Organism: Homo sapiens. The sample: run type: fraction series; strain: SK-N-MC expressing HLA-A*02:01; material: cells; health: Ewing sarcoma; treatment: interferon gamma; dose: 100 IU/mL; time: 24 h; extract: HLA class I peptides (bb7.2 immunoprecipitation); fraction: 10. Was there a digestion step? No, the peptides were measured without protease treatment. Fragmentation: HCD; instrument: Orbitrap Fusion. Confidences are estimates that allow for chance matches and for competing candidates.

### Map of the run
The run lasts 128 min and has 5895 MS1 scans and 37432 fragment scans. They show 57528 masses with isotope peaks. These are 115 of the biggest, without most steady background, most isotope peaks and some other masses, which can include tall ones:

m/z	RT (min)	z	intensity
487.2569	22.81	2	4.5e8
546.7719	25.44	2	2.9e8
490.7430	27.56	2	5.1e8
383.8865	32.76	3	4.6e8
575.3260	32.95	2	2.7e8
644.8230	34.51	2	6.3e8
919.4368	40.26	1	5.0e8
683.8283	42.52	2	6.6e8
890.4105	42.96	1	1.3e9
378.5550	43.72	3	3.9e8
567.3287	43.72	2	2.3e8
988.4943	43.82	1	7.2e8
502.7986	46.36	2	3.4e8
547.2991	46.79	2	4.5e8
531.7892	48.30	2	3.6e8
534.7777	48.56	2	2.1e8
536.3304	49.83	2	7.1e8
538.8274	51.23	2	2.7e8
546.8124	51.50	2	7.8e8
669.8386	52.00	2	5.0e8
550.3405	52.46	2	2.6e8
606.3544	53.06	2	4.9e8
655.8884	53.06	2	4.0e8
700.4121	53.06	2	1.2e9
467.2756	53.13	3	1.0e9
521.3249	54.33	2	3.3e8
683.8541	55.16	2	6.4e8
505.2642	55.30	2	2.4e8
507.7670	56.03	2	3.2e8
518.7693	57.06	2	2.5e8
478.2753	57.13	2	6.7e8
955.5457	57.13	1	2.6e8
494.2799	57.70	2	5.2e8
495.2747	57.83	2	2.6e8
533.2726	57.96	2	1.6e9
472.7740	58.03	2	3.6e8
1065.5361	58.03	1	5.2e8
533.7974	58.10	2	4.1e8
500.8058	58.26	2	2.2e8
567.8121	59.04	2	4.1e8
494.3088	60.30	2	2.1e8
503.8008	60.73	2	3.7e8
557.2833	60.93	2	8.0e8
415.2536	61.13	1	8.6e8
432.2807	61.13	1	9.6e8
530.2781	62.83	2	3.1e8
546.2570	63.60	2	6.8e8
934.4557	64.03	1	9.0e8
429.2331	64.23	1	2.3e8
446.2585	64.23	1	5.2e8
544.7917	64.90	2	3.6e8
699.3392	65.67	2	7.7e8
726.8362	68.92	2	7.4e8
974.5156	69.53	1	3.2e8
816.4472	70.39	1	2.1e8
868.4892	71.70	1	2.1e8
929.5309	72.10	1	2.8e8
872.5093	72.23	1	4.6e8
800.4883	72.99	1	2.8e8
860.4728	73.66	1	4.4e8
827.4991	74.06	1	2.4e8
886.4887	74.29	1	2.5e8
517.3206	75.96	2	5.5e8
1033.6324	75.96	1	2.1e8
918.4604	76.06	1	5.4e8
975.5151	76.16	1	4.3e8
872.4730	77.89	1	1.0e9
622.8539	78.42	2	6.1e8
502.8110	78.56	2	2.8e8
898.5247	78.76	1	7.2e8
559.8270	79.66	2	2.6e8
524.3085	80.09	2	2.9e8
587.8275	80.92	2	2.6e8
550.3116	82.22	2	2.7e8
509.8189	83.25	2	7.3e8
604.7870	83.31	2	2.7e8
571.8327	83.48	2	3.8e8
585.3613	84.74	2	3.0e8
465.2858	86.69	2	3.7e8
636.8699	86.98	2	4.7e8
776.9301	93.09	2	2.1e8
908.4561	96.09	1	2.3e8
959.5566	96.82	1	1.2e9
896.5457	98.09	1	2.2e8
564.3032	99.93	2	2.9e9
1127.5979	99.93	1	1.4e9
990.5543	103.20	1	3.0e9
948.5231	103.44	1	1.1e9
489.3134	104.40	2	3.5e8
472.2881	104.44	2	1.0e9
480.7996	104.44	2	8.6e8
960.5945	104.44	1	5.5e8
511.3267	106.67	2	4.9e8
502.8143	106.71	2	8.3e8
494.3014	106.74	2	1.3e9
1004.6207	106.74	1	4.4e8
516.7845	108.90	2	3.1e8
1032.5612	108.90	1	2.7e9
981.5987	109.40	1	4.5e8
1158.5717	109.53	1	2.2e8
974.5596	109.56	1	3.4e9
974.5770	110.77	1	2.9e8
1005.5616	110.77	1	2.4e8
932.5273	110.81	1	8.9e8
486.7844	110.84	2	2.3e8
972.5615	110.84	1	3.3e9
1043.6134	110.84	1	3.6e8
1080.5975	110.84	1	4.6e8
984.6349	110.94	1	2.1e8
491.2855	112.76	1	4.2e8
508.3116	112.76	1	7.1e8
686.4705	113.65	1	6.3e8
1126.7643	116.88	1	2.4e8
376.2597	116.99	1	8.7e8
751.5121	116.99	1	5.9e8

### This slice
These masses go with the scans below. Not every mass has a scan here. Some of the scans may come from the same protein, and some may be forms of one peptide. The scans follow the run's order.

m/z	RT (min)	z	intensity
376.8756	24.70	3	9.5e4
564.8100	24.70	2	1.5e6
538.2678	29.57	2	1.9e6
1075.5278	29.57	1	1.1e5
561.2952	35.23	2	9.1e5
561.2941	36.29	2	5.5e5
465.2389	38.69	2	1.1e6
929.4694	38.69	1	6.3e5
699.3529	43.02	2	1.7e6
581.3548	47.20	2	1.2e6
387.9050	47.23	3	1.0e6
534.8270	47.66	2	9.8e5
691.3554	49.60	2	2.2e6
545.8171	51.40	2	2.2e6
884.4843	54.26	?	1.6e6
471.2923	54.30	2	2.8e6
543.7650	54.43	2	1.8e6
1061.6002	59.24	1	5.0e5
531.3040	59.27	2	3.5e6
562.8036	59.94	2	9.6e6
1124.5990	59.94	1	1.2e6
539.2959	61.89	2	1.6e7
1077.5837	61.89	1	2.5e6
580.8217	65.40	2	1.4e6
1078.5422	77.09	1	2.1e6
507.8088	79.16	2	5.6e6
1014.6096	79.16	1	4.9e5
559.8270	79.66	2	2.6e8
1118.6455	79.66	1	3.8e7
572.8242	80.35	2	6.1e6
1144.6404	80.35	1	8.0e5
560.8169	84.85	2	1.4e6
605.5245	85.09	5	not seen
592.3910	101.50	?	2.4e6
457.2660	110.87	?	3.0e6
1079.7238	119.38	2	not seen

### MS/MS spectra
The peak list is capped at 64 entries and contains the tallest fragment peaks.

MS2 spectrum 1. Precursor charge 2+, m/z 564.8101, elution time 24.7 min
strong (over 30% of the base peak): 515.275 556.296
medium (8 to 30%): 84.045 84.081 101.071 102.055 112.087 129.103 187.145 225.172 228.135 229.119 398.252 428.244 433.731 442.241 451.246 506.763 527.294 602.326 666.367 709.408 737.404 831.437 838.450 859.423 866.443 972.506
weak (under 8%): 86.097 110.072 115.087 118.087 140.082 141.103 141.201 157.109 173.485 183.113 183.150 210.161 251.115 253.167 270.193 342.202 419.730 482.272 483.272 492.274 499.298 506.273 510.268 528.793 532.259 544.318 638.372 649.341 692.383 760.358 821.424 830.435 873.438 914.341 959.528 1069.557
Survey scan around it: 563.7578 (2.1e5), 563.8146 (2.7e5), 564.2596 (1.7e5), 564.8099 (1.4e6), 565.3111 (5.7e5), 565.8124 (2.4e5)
First choice: RLQERAEQV
How sure: confident
Marked peaks: 84.045: E-H2O immonium, 86.097: L/I immonium, 101.071: Q immonium, 102.055: E immonium, 112.087: R-NH3 immonium, 118.087: y(1), 228.135: y(2)-H2O, 229.119: y(2)-NH3, 253.167: b(2)-NH3, 270.193: b(2), 342.202: b(5)++, 398.252: b(3), 433.731: b(7)-NH3++, 442.241: b(7)++, 499.298: a(4), 506.273: b(8)++, 510.268: b(4)-NH3, 527.294: b(4), 556.296: parent-NH3++, 602.326: y(5), 666.367: b(5)-NH3, 737.404: b(6)-NH3, 859.423: y(7), 866.443: b(7)-NH3, 972.506: y(8)

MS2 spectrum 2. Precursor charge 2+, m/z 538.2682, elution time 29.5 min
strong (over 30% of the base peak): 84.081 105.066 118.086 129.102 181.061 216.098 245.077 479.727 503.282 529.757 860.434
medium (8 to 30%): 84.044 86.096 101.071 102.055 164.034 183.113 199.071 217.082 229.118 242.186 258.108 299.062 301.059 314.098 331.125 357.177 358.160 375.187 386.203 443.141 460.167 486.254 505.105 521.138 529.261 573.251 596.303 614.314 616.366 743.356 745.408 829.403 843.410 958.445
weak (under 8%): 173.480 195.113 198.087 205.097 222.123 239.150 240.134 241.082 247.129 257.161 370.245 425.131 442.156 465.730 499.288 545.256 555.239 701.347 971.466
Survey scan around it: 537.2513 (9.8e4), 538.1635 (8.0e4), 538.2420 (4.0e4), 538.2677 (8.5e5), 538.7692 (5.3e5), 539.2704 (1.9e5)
First choice: SQDEIKQEV
How sure: confident
Marked peaks: 84.044: E-H2O immonium, 84.081: K-NH3 immonium, 86.096: L/I immonium, 101.071: Q immonium, 102.055: E immonium, 118.086: y(1), 198.087: b(2)-H2O, 199.071: b(2)-NH3, 216.098: b(2), 217.082: DE-CO internal, 229.118: y(2)-H2O, 242.186: IK internal, 245.077: DE internal, 247.129: y(2), 257.161: KQ internal, 258.108: QE internal, 314.098: b(3)-NH3, 331.125: b(3), 357.177: y(3)-H2O, 358.160: y(3)-NH3, 370.245: IKQ internal, 375.187: y(3), 386.203: KQE internal, 442.156: b(4)-H2O, 443.141: b(4)-NH3, 460.167: b(4), 479.727: b(8)++, 486.254: y(4)-NH3, 499.288: EIKQ internal, 503.282: y(4), 529.261: parent-H2O++, 529.757: parent-NH3++, 545.256: a(5), 555.239: b(5)-H2O, 573.251: b(5), 616.366: y(5), 701.347: b(6), 745.408: y(6), 829.403: b(7), 843.410: y(7)-NH3, 860.434: y(7), 958.445: b(8), 971.466: y(8)-NH3

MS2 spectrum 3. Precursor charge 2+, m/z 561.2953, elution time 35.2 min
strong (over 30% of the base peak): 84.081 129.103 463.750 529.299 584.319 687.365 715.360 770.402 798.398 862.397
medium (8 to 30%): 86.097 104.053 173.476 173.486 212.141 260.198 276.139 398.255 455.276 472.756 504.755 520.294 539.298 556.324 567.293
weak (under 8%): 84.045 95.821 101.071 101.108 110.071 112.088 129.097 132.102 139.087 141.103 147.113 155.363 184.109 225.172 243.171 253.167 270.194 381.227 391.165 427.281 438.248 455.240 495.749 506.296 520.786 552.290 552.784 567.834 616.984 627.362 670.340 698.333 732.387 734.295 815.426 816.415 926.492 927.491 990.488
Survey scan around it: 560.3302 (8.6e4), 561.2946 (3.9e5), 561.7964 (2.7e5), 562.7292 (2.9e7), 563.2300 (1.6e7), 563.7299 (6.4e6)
First choice: RLQGEMM(ox)KL
How sure: confident
Marked peaks: 84.045: E-H2O immonium, 84.081: K-NH3 immonium, 86.097: L/I immonium, 101.071: Q immonium, 101.108: K immonium, 104.053: M immonium, 112.088: R-NH3 immonium, 132.102: y(1), 243.171: y(2)-NH3, 253.167: b(2)-NH3, 260.198: y(2), 270.194: b(2), 381.227: b(3)-NH3, 398.255: b(3), 427.281: a(4), 438.248: b(4)-NH3, 455.276: b(4), 495.749: b(8)++, 529.299: parent-CH4SO++, 552.290: parent-H2O++, 552.784: parent-NH3++, 556.324: a(5), 567.293: b(5)-NH3, 584.319: b(5), 687.365: a(6), 698.333: b(6)-NH3, 715.360: b(6), 798.398: b(7)-CH4SO, 862.397: b(7), 926.492: b(8)-CH4SO, 927.491: b(8)-CH4SO 13C, 990.488: b(8)

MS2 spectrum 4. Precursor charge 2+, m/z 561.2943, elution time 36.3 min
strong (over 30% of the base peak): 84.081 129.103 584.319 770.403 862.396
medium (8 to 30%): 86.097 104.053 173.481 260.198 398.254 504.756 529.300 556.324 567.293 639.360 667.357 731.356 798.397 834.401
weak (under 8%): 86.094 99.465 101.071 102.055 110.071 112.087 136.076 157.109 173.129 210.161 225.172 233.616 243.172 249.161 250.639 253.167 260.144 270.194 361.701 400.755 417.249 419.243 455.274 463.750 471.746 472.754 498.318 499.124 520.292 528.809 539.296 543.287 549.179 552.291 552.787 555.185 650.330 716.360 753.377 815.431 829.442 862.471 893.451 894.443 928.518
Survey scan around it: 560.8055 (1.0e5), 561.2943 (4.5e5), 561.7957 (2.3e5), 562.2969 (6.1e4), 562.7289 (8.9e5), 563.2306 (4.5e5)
The same precursor as scan 3. A modification may sit on another residue here, which would move the fragments between the two sites. Shared peaks include that scan's b(2), b(3), b(4), b(5), b(7) and y(2).
First choice: RLQGEM(ox)MKL
How sure: confident
Marked peaks: 84.081: K-NH3 immonium, 86.097: L/I immonium, 101.071: Q immonium, 102.055: E immonium, 104.053: M immonium, 112.087: R-NH3 immonium, 243.172: y(2)-NH3, 253.167: b(2)-NH3, 260.198: y(2), 270.194: b(2), 398.254: b(3), 455.274: b(4), 529.300: parent-CH4SO++, 552.291: parent-H2O++, 552.787: parent-NH3++, 556.324: a(5), 567.293: b(5)-NH3, 584.319: b(5), 667.357: b(6)-CH4SO, 731.356: b(6), 798.397: b(7)-CH4SO, 834.401: a(7), 862.396: b(7)

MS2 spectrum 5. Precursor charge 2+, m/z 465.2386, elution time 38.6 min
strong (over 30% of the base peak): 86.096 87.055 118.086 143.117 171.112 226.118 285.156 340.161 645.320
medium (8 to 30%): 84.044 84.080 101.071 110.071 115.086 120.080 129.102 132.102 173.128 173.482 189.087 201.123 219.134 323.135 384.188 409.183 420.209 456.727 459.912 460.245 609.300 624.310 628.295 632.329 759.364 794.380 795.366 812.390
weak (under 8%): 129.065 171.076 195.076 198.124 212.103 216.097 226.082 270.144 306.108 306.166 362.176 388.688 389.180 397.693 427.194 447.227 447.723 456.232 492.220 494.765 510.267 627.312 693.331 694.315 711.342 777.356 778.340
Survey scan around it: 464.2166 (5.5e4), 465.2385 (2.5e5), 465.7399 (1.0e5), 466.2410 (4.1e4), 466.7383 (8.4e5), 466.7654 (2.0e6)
First choice: GLNPQNSTV
How sure: confident
Marked peaks: 84.044: Q-NH3 immonium, 86.096: L/I immonium, 87.055: N immonium, 101.071: Q immonium, 118.086: y(1), 143.117: a(2), 171.076: ST-H2O internal, 171.112: b(2), 189.087: ST internal, 198.124: PQ-CO internal, 201.123: y(2)-H2O, 212.103: NP internal, 219.134: y(2), 226.118: PQ internal, 285.156: b(3), 306.166: y(3), 340.161: NPQ internal, 420.209: y(4), 427.194: PQNS internal, 456.232: parent-H2O++, 456.727: parent-NH3++, 510.267: b(5), 624.310: b(6), 627.312: y(6)-H2O, 628.295: y(6)-NH3, 645.320: y(6), 693.331: b(7)-H2O, 694.315: b(7)-NH3, 711.342: b(7), 759.364: y(7), 794.380: b(8)-H2O, 795.366: b(8)-NH3, 812.390: b(8)

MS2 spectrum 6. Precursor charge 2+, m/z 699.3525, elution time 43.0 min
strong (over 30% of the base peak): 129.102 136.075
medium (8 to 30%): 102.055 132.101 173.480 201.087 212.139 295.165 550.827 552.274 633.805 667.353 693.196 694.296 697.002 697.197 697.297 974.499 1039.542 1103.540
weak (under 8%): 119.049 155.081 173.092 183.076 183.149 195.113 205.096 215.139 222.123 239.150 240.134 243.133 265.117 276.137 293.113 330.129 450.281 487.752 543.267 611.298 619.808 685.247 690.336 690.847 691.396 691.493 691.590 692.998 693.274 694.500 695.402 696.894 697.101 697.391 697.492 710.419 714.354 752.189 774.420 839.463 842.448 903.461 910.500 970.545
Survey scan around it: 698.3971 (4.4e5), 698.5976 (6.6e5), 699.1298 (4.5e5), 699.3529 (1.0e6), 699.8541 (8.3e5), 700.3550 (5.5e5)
First choice: KM(ox)KQELEAEYL
How sure: confident
Marked peaks: 102.055: E immonium, 132.101: y(1), 136.075: Y immonium, 212.139: b(2)-CH4SO, 276.137: b(2), 295.165: y(2), 330.129: EAE internal, 487.752: b(8)++, 543.267: b(9)-H2O++, 552.274: b(9)++, 633.805: b(10)++, 667.353: parent-CH4SO++, 710.419: b(6)-CH4SO, 774.420: b(6), 839.463: b(7)-CH4SO, 903.461: b(7), 910.500: b(8)-CH4SO, 974.499: b(8), 1039.542: b(9)-CH4SO, 1103.540: b(9)

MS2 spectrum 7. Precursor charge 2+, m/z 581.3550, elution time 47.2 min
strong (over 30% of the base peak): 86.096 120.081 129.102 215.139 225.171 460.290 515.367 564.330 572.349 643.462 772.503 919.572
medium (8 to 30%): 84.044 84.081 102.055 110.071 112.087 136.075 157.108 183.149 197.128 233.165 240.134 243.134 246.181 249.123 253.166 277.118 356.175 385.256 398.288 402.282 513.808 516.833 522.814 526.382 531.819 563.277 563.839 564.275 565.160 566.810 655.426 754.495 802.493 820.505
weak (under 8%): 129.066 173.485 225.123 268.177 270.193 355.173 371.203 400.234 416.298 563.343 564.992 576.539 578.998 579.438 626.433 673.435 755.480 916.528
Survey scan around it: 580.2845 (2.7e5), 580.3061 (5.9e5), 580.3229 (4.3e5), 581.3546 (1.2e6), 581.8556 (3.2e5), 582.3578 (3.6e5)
First choice: ELFEKLRKV
How sure: confident
Marked peaks: 84.044: E-H2O immonium, 84.081: K-NH3 immonium, 86.096: L/I immonium, 102.055: a(1), 112.087: R-NH3 immonium, 120.081: F immonium, 215.139: a(2), 225.123: b(2)-H2O, 243.134: b(2), 246.181: y(2), 249.123: FE-CO internal, 270.193: LR internal, 277.118: FE internal, 385.256: y(3)-NH3, 398.288: KLR internal, 402.282: y(3), 460.290: y(7)++, 513.808: b(8)-H2O++, 515.367: y(4), 516.833: y(8)++, 522.814: b(8)++, 526.382: KLRK internal, 572.349: parent-H2O++, 626.433: y(5)-NH3, 643.462: y(5), 754.495: y(6)-H2O, 755.480: y(6)-NH3, 772.503: y(6), 916.528: b(7), 919.572: y(7)

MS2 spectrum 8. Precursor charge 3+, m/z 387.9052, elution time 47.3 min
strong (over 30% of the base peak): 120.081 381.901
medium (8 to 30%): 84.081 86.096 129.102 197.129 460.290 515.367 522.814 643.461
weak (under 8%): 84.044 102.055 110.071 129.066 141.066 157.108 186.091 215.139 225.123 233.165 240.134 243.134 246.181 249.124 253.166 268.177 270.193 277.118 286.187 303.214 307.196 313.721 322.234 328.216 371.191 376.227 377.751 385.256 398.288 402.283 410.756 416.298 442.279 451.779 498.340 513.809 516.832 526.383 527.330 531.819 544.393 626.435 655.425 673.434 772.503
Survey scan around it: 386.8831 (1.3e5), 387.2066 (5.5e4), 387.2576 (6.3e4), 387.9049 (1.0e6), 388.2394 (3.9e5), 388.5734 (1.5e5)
Same neutral mass as scan 7, at another charge and at about the same time. The peaks in common include scan 7's b(8)++, y(2), y(3), y(4), y(5), y(6), y(7)++ and y(8)++.
First choice: ELFEKLRKV
How sure: confident
Marked peaks: 84.044: E-H2O immonium, 84.081: K-NH3 immonium, 86.096: L/I immonium, 102.055: a(1), 120.081: F immonium, 215.139: a(2), 225.123: b(2)-H2O, 243.134: b(2), 246.181: y(2), 249.124: FE-CO internal, 270.193: LR internal, 277.118: FE internal, 307.196: y(7)+++, 313.721: y(5)-NH3++, 322.234: y(5)++, 377.751: y(6)-H2O++, 381.901: parent-H2O+++, 385.256: y(3)-NH3, 398.288: KLR internal, 402.283: y(3), 451.779: y(7)-NH3++, 460.290: y(7)++, 498.340: y(4)-NH3, 513.809: b(8)-H2O++, 515.367: y(4), 516.832: y(8)++, 522.814: b(8)++, 526.383: KLRK internal, 527.330: EKLR internal, 626.435: y(5)-NH3, 643.461: y(5), 772.503: y(6)

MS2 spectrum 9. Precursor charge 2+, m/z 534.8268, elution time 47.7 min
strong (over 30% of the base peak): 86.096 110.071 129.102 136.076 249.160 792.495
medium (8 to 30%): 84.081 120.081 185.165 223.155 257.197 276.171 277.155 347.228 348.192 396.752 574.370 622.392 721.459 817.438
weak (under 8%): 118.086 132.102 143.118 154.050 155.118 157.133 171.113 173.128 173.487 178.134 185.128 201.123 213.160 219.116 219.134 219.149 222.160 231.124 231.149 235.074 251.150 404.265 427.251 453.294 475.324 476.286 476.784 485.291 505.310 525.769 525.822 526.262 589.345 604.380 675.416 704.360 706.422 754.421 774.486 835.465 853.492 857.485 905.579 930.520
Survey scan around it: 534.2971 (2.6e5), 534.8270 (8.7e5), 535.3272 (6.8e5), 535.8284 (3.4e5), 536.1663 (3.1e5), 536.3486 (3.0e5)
First choice: YLAVFKKTV
How sure: confident
Marked peaks: 84.081: K-NH3 immonium, 86.096: L/I immonium, 118.086: y(1), 120.081: F immonium, 136.076: Y immonium, 143.118: AV-CO internal, 157.133: LA-CO internal, 171.113: AV internal, 185.128: LA internal, 201.123: y(2)-H2O, 219.134: y(2), 249.160: a(2), 257.197: KK internal, 276.171: FK internal, 277.155: b(2), 347.228: y(3), 348.192: b(3), 396.752: y(7)++, 404.265: FKK internal, 453.294: y(8)++, 475.324: y(4), 476.286: b(8)++, 505.310: FKKT internal, 525.822: parent-H2O++, 604.380: y(5)-H2O, 622.392: y(5), 721.459: y(6), 774.486: y(7)-H2O, 792.495: y(7), 905.579: y(8)

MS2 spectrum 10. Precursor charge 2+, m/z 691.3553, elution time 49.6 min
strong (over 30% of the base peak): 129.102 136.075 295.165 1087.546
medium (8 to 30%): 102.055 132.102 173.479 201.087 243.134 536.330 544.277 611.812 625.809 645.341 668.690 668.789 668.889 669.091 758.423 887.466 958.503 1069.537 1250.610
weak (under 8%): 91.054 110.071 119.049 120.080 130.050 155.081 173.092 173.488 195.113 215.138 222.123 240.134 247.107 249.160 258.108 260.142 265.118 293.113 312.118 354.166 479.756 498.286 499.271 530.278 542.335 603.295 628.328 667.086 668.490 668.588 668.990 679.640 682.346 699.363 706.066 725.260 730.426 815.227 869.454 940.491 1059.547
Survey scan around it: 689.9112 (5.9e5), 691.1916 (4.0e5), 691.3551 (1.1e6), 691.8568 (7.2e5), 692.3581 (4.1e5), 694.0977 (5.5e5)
Against scan 6, this peptide measures about 15.99 Da lighter. Recurring here: scan 6's y(1) and y(2). Moved by the same mass, divided by the ion's charge: scan 6's b(2) to 260.142, b(6) to 758.423, b(7) to 887.466, b(8) to 958.503, b(8)++ to 479.756.
First choice: KMKQELEAEYL
How sure: confident
Marked peaks: 102.055: E immonium, 132.102: y(1), 136.075: Y immonium, 173.092: EA-CO internal, 201.087: EA internal, 215.138: EL-CO internal, 243.134: EL internal, 258.108: QE internal, 260.142: b(2), 265.118: EY-CO internal, 293.113: EY internal, 295.165: y(2), 479.756: b(8)++, 498.286: b(4)-H2O, 499.271: b(4)-NH3, 544.277: b(9)++, 625.809: b(10)++, 645.341: b(5), 682.346: parent-H2O++, 730.426: a(6), 758.423: b(6), 869.454: b(7)-H2O, 887.466: b(7), 940.491: b(8)-H2O, 958.503: b(8), 1059.547: a(9), 1069.537: b(9)-H2O, 1087.546: b(9), 1250.610: b(10)

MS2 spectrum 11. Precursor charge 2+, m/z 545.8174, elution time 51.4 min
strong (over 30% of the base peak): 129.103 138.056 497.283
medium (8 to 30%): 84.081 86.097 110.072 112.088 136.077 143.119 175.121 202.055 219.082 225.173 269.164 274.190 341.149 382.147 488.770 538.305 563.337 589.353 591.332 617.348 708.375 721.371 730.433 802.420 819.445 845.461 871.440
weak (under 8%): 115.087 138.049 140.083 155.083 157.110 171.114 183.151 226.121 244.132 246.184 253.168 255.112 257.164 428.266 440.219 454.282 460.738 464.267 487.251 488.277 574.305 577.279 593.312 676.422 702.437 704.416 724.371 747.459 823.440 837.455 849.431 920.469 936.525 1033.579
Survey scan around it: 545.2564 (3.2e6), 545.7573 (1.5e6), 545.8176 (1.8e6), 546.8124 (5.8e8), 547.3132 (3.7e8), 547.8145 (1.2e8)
First choice: RLPSYLDKV
How sure: likely
Marked peaks: 84.081: K-NH3 immonium, 86.097: L/I immonium, 112.088: R-NH3 immonium, 136.077: Y immonium, 246.184: y(2), 253.168: b(2)-NH3, 454.282: b(4), 589.353: a(5), 617.348: b(5), 702.437: a(6), 730.433: b(6), 845.461: b(7)

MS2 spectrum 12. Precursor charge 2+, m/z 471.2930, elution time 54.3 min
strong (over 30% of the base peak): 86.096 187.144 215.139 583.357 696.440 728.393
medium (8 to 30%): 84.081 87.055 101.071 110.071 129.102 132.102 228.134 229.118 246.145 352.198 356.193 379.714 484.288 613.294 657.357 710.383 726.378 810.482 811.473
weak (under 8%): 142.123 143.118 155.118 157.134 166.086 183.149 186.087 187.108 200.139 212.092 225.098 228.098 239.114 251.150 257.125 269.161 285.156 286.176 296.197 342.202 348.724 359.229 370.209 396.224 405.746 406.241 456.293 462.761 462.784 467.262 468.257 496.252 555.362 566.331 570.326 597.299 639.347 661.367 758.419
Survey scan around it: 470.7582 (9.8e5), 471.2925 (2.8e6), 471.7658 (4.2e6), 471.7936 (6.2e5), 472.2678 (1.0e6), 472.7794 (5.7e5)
First choice: KVANAVINL
How sure: confident
Marked peaks: 84.081: K-NH3 immonium, 86.096: L/I immonium, 87.055: N immonium, 132.102: y(1), 228.134: y(2)-H2O, 229.118: y(2)-NH3, 246.145: y(2), 257.125: ANA internal, 285.156: VAN internal, 342.202: y(3)-NH3, 348.724: b(7)++, 356.193: VANA internal, 359.229: y(3), 396.224: b(4)-NH3, 405.746: b(8)++, 456.293: a(5), 462.784: parent-NH3++, 467.262: b(5)-NH3, 484.288: b(5), 555.362: a(6), 566.331: b(6)-NH3, 583.357: b(6), 696.440: b(7), 810.482: b(8)
Another precursor seems to contribute: TLASSLHTL/2 at m/z 471.77, with 215.139: b(2), 286.176: b(3), 370.209: y(3), 570.326: y(5), 657.357: y(6), 710.383: b(7), 728.393: y(7)

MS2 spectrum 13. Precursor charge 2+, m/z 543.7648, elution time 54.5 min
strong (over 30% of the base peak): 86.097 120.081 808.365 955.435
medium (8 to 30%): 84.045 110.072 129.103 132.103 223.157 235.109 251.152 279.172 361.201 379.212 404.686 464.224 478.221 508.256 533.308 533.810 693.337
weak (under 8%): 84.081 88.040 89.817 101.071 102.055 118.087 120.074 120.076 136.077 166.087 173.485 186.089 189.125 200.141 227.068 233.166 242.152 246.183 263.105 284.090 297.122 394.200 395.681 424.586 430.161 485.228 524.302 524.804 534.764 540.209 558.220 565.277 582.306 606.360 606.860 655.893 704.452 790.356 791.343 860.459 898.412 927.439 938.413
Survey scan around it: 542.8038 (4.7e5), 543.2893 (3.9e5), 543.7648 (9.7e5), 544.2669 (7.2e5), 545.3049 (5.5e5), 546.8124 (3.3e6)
First choice: HLQEGQDFL
How sure: confident
Marked peaks: 84.045: E-H2O immonium, 86.097: L/I immonium, 88.040: D immonium, 101.071: Q immonium, 102.055: E immonium, 110.072: H immonium, 120.081: F immonium, 132.103: y(1), 186.089: GQ internal, 223.157: a(2), 235.109: DF-CO internal, 242.152: LQ internal, 251.152: b(2), 263.105: DF internal, 279.172: y(2), 361.201: b(3)-H2O, 379.212: b(3), 394.200: y(3), 395.681: b(7)-H2O++, 404.686: b(7)++, 430.161: EGQD internal, 478.221: b(8)++, 508.256: b(4), 534.764: parent-H2O++, 565.277: b(5), 693.337: b(6), 790.356: b(7)-H2O, 791.343: b(7)-NH3, 808.365: b(7), 927.439: a(8), 938.413: b(8)-NH3, 955.435: b(8)

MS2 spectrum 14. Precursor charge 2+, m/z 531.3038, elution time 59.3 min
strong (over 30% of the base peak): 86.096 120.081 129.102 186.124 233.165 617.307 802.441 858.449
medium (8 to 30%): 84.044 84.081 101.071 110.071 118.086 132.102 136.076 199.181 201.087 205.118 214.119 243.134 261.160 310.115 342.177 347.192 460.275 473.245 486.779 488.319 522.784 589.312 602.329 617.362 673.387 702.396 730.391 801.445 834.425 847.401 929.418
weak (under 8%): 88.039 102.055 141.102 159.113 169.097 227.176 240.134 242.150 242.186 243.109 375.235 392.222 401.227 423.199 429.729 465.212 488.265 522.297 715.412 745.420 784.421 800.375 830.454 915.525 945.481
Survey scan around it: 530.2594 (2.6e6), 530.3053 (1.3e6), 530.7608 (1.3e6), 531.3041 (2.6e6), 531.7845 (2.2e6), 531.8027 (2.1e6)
First choice: FLQNVIKEA
How sure: confident
Marked peaks: 84.044: E-H2O immonium, 84.081: K-NH3 immonium, 86.096: L/I immonium, 101.071: Q immonium, 102.055: E immonium, 120.081: F immonium, 201.087: y(2)-H2O, 233.165: a(2), 261.160: b(2), 342.177: QNV internal, 347.192: y(3), 392.222: y(7)-H2O++, 401.227: y(7)++, 460.275: y(4), 486.779: b(8)++, 522.297: parent-H2O++, 522.784: parent-NH3++, 602.329: b(5), 673.387: y(6), 715.412: b(6), 784.421: y(7)-NH3, 801.445: y(7)

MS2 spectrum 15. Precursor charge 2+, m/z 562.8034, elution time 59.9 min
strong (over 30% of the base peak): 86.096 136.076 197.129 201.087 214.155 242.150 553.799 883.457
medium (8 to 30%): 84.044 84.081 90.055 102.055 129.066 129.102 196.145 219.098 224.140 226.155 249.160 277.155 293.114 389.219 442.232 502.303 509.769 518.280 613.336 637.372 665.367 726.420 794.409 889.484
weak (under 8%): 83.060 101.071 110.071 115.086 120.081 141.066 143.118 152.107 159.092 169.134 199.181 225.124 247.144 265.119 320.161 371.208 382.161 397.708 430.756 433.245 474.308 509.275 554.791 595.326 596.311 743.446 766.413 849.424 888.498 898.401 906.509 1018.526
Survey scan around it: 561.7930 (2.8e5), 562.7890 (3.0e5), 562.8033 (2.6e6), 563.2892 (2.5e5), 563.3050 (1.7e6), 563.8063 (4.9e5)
First choice: QLPKYLYEA
How sure: confident
Marked peaks: 84.044: E-H2O immonium, 84.081: K-NH3 immonium, 86.096: L/I immonium, 90.055: y(1), 101.071: a(1), 102.055: E immonium, 136.076: Y immonium, 201.087: y(2)-H2O, 214.155: a(2), 219.098: y(2), 224.140: b(2)-H2O, 225.124: b(2)-NH3, 226.155: PK internal, 242.150: b(2), 249.160: YL-CO internal, 265.119: YE-CO internal, 277.155: YL internal, 293.114: YE internal, 382.161: y(3), 389.219: PKY internal, 442.232: y(7)++, 502.303: LPKY internal, 509.275: b(8)-H2O++, 509.769: b(8)-NH3++, 518.280: b(8)++, 553.799: parent-H2O++, 613.336: b(5)-NH3, 665.367: PKYLY internal, 726.420: b(6)-NH3, 743.446: b(6), 794.409: PKYLYE internal, 883.457: y(7), 888.498: b(7)-H2O, 889.484: b(7)-NH3, 906.509: b(7), 1018.526: b(8)-NH3

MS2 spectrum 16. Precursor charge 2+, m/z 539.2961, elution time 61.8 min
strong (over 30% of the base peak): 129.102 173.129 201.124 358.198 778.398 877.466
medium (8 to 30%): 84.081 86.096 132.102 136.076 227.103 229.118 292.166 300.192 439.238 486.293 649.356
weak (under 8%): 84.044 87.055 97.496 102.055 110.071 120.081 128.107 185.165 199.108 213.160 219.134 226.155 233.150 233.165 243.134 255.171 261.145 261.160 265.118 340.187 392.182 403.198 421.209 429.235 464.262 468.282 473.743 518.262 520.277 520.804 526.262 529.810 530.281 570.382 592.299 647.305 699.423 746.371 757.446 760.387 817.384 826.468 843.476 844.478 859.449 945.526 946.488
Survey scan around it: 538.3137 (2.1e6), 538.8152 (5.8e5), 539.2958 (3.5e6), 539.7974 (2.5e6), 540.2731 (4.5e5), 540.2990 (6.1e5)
First choice: SLVEYKPEL
How sure: confident
Marked peaks: 84.044: E-H2O immonium, 84.081: K-NH3 immonium, 86.096: L/I immonium, 102.055: E immonium, 132.102: y(1), 136.076: Y immonium, 173.129: a(2), 185.165: LV-CO internal, 199.108: PE-CO internal, 201.124: b(2), 213.160: LV internal, 226.155: KP internal, 227.103: PE internal, 229.118: VE internal, 243.134: y(2)-H2O, 261.145: y(2), 292.166: YK internal, 300.192: b(3), 340.187: y(3)-H2O, 358.198: y(3), 392.182: VEY internal, 403.198: EYK-H2O internal, 421.209: EYK internal, 429.235: b(4), 439.238: y(7)++, 468.282: y(4)-H2O, 473.743: b(8)++, 486.293: y(4), 518.262: EYKP internal, 520.277: VEYK internal, 592.299: b(5), 649.356: y(5), 760.387: y(6)-H2O, 778.398: y(6), 859.449: y(7)-H2O, 877.466: y(7), 946.488: b(8)

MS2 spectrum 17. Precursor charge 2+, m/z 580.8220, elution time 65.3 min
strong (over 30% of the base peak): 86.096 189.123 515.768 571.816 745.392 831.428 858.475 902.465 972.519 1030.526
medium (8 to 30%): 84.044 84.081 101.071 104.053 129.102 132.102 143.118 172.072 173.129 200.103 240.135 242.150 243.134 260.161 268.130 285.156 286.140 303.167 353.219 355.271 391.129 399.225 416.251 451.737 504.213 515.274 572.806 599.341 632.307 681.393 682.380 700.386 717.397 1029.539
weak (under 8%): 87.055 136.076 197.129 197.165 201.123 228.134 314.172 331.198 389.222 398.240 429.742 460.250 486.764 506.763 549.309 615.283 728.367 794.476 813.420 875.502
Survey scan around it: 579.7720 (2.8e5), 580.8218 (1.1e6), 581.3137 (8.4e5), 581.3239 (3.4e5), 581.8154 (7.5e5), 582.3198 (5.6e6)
First choice: KLM(ox)NEILNGI
How sure: confident
Marked peaks: 84.044: E-H2O immonium, 84.081: K-NH3 immonium, 86.096: L/I immonium, 87.055: N immonium, 104.053: M immonium, 132.102: y(1), 172.072: NG internal, 189.123: y(2), 228.134: LN internal, 243.134: EI internal, 285.156: y(3)-H2O, 286.140: y(3)-NH3, 303.167: y(3), 389.222: b(3), 391.129: M(ox)NE internal, 398.240: y(4)-H2O, 399.225: y(4)-NH3, 416.251: y(4), 429.742: b(7)++, 486.764: b(8)++, 504.213: LM(ox)NE internal, 506.763: b(9)-NH3++, 515.274: b(9)++, 571.816: parent-H2O++, 615.283: b(5)-NH3, 632.307: b(5), 681.393: b(6)-CH4SO, 717.397: a(6), 728.367: b(6)-NH3, 745.392: b(6), 794.476: b(7)-CH4SO, 858.475: b(7), 972.519: b(8), 1029.539: b(9)
Another precursor seems to contribute: KIIDETMAQL/2 at m/z 581.31, with 260.161: y(2), 331.198: y(3), 355.271: b(3), 599.341: b(5), 700.386: b(6), 831.428: b(7), 902.465: b(8), 1030.526: b(9)

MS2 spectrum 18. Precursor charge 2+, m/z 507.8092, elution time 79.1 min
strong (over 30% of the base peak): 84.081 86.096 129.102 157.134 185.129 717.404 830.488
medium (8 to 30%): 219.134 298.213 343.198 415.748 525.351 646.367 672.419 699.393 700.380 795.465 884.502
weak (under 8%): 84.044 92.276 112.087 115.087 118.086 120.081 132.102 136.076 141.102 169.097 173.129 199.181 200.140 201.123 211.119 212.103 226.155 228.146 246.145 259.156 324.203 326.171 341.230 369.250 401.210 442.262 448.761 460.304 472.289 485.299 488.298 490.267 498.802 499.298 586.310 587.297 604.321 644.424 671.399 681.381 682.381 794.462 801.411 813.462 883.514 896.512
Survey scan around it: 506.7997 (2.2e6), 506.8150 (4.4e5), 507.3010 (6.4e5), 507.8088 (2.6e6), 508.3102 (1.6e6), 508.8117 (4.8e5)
First choice: ALLARFPNL
How sure: confident
Marked peaks: 86.096: L/I immonium, 112.087: R-NH3 immonium, 120.081: F immonium, 132.102: y(1), 157.134: a(2), 185.129: b(2), 212.103: PN internal, 228.146: AR internal, 246.145: y(2), 298.213: b(3), 326.171: y(3)-NH3, 341.230: LAR internal, 343.198: y(3), 369.250: b(4), 415.748: y(7)++, 442.262: b(8)++, 472.289: y(8)++, 488.298: LARF internal, 490.267: y(4), 498.802: parent-H2O++, 499.298: parent-NH3++, 525.351: b(5), 644.424: a(6), 646.367: y(5), 672.419: b(6), 700.380: y(6)-NH3, 717.404: y(6), 813.462: y(7)-NH3, 830.488: y(7), 883.514: b(8)

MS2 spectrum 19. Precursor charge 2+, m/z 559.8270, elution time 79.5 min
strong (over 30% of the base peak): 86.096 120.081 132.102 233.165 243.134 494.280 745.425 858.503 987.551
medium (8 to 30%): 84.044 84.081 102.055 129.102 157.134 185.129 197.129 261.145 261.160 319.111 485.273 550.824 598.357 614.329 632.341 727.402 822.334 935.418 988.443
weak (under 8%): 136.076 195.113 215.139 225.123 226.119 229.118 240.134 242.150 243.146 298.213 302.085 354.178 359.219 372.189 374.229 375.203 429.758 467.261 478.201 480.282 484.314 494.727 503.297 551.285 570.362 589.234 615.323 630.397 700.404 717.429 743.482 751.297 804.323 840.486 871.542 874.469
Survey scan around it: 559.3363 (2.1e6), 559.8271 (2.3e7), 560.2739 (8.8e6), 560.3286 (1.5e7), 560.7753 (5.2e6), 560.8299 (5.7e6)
First choice: FLNKEILEL
How sure: confident
Marked peaks: 84.044: E-H2O immonium, 84.081: K-NH3 immonium, 86.096: L/I immonium, 102.055: E immonium, 120.081: F immonium, 132.102: y(1), 233.165: a(2), 243.134: y(2)-H2O, 243.146: NK internal, 261.145: y(2), 261.160: b(2), 354.178: NKE-H2O internal, 372.189: NKE internal, 374.229: y(3), 375.203: b(3), 429.758: b(7)++, 484.314: KEIL internal, 485.273: b(8)-H2O++, 494.280: b(8)++, 503.297: b(4), 550.824: parent-H2O++, 614.329: b(5)-H2O, 632.341: b(5), 717.429: a(6), 745.425: b(6), 858.503: b(7), 987.551: b(8)

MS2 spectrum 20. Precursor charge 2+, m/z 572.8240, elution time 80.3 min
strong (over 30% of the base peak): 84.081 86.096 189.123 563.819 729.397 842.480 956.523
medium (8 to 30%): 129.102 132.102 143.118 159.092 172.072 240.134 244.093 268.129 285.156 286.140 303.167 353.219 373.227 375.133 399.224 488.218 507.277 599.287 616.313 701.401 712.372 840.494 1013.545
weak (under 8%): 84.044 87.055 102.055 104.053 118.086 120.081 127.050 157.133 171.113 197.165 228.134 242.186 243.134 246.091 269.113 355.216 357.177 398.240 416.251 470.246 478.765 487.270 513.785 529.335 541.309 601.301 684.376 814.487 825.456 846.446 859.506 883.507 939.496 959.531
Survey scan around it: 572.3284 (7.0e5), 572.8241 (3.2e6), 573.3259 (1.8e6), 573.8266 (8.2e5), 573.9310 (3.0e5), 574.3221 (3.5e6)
Against scan 17, the neutral mass is about 16.00 Da lighter. The peaks in common include that scan's y(1), y(2), y(3) and y(4). Shifted by that mass: that scan's b(3) to 373.227, b(5) to 616.313, b(6) to 729.397, b(7) to 842.480, b(8) to 956.523.
First choice: KLMNEILNGI
How sure: confident
Marked peaks: 84.044: E-H2O immonium, 84.081: K-NH3 immonium, 86.096: L/I immonium, 87.055: N immonium, 102.055: E immonium, 104.053: M immonium, 132.102: y(1), 171.113: y(2)-H2O, 172.072: NG internal, 189.123: y(2), 228.134: LN internal, 242.186: b(2), 243.134: EI internal, 244.093: NE internal, 246.091: MN internal, 285.156: y(3)-H2O, 286.140: y(3)-NH3, 303.167: y(3), 355.216: b(3)-H2O, 357.177: NEI internal, 373.227: b(3), 375.133: MNE internal, 398.240: y(4)-H2O, 399.224: y(4)-NH3, 416.251: y(4), 470.246: b(4)-NH3, 478.765: b(8)++, 487.270: b(4), 488.218: LMNE internal, 507.277: b(9)++, 529.335: y(5), 563.819: parent-H2O++, 599.287: b(5)-NH3, 616.313: b(5), 701.401: a(6), 712.372: b(6)-NH3, 729.397: b(6), 814.487: a(7), 825.456: b(7)-NH3, 842.480: b(7), 939.496: b(8)-NH3, 956.523: b(8), 1013.545: b(9)

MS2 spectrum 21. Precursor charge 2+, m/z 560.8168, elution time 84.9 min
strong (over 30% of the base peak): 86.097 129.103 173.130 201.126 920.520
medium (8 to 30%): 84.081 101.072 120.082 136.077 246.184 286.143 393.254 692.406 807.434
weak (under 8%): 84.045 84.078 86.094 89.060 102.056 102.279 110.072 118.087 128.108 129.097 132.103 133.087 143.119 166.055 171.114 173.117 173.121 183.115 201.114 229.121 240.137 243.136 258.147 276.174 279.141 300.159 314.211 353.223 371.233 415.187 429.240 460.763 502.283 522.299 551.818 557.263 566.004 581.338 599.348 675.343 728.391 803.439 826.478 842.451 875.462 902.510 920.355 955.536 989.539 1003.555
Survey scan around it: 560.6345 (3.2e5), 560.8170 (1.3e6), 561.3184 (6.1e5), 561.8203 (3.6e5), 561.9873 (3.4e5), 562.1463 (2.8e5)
First choice: TVLDGLEFKV
How sure: confident
Marked peaks: 84.045: E-H2O immonium, 84.081: K-NH3 immonium, 86.097: L/I immonium, 102.056: E immonium, 118.087: y(1), 120.082: F immonium, 143.119: GL-CO internal, 171.114: GL internal, 173.130: a(2), 183.115: b(2)-H2O, 201.126: b(2), 229.121: LD internal, 243.136: LE internal, 246.184: y(2), 276.174: FK internal, 286.143: LDG internal, 300.159: GLE internal, 314.211: b(3), 393.254: y(3), 415.187: DGLE internal, 429.240: b(4), 460.763: y(8)++, 502.283: b(9)++, 522.299: y(4), 551.818: parent-H2O++, 581.338: b(6)-H2O, 599.348: b(6), 692.406: y(6), 728.391: b(7), 807.434: y(7), 875.462: b(8), 902.510: y(8)-H2O, 920.520: y(8), 1003.555: b(9)

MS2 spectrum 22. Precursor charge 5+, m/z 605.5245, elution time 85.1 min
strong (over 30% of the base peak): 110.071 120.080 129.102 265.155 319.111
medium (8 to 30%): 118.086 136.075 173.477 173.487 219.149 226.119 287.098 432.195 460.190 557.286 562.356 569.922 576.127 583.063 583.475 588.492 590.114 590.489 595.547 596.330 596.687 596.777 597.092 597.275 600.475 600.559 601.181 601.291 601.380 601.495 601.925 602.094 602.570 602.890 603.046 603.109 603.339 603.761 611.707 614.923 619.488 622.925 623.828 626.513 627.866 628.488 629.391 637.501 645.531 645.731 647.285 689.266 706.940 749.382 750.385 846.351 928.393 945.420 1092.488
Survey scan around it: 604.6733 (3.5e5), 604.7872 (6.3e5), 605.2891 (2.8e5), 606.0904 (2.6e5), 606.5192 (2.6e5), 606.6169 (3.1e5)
First choice: no reliable match

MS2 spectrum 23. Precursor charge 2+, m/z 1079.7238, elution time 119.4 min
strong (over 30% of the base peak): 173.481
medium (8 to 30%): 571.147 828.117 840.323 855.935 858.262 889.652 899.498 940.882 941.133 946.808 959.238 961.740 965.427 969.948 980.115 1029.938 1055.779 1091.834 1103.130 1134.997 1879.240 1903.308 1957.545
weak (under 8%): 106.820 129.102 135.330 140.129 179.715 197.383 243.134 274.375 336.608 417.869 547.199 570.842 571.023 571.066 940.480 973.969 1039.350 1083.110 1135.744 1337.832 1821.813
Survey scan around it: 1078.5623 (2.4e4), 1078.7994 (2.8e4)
First choice: none found

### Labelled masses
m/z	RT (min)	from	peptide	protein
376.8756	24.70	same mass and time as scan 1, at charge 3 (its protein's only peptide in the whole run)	RLQERAEQV	IL17RC (rests on one peptide)
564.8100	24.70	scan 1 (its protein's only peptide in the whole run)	RLQERAEQV	IL17RC (rests on one peptide)
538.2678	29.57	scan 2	SQDEIKQEV	DNA2
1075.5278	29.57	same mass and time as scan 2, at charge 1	SQDEIKQEV	DNA2
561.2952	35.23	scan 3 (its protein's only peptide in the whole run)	RLQGEMM(ox)KL	VAPA (rests on one peptide)
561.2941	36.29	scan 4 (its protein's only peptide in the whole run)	RLQGEM(ox)MKL	VAPA (rests on one peptide)
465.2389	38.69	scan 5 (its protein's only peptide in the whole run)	GLNPQNSTV	NCOA6 (rests on one peptide)
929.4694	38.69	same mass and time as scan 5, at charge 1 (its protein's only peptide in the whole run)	GLNPQNSTV	NCOA6 (rests on one peptide)
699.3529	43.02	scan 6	KM(ox)KQELEAEYL	SNX5 (or a close relative)
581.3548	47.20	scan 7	ELFEKLRKV	SNX5
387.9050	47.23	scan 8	ELFEKLRKV	SNX5
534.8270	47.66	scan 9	YLAVFKKTV	SNX5
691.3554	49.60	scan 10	KMKQELEAEYL	SNX5 (or a close relative)
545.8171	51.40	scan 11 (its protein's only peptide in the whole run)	RLPSYLDKV (uncertain)	TADA2B, if the peptide is right (rests on one peptide)
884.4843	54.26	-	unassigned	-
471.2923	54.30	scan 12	KVANAVINL	DNA2
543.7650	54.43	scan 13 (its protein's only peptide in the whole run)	HLQEGQDFL	B3GNTL1 (rests on one peptide)
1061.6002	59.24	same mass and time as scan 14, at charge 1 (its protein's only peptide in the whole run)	FLQNVIKEA	INTS6 (rests on one peptide)
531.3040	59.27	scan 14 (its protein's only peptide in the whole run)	FLQNVIKEA	INTS6 (rests on one peptide)
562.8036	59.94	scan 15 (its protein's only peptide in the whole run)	QLPKYLYEA	DHX40 (rests on one peptide)
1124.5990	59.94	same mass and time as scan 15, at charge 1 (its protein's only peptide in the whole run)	QLPKYLYEA	DHX40 (rests on one peptide)
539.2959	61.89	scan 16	SLVEYKPEL	SMC2
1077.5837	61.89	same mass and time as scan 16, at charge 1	SLVEYKPEL	SMC2
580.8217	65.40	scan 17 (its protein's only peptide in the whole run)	KLM(ox)NEILNGI	ABCC1 (rests on one peptide)
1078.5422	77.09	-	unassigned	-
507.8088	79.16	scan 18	ALLARFPNL	SMC2
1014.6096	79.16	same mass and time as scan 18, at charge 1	ALLARFPNL	SMC2
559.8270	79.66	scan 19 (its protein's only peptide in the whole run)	FLNKEILEL	TBC1D2B (rests on one peptide)
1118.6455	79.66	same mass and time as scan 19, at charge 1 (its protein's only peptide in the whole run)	FLNKEILEL	TBC1D2B (rests on one peptide)
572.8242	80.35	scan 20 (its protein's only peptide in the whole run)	KLMNEILNGI	ABCC1 (rests on one peptide)
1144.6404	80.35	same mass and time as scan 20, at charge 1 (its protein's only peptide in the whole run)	KLMNEILNGI	ABCC1 (rests on one peptide)
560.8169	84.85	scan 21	TVLDGLEFKV	SMC2
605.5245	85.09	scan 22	unassigned	-
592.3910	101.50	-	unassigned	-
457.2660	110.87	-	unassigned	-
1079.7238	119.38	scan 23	unassigned	-

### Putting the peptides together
- Scans 2 and 12: 2 peptides of DNA replication ATP-dependent helicase/nuclease DNA2 (DNA2, P51530). These scans cover residues 202-210 and 852-860 of its 1060 residues.
- Scans 6, 7, 8, 9 and 10: 3 peptides of Sorting nexin-5 (SNX5, Q9Y5X3). These scans cover residues 123-140 and 271-279 of its 404 residues. 1 of the peptides could also come from a close relative.
- Scans 16, 18 and 21: 3 peptides of Structural maintenance of chromosomes protein 2 (SMC2, O95347). These scans cover residues 498-506, 608-616 and 1063-1072 of its 1197 residues.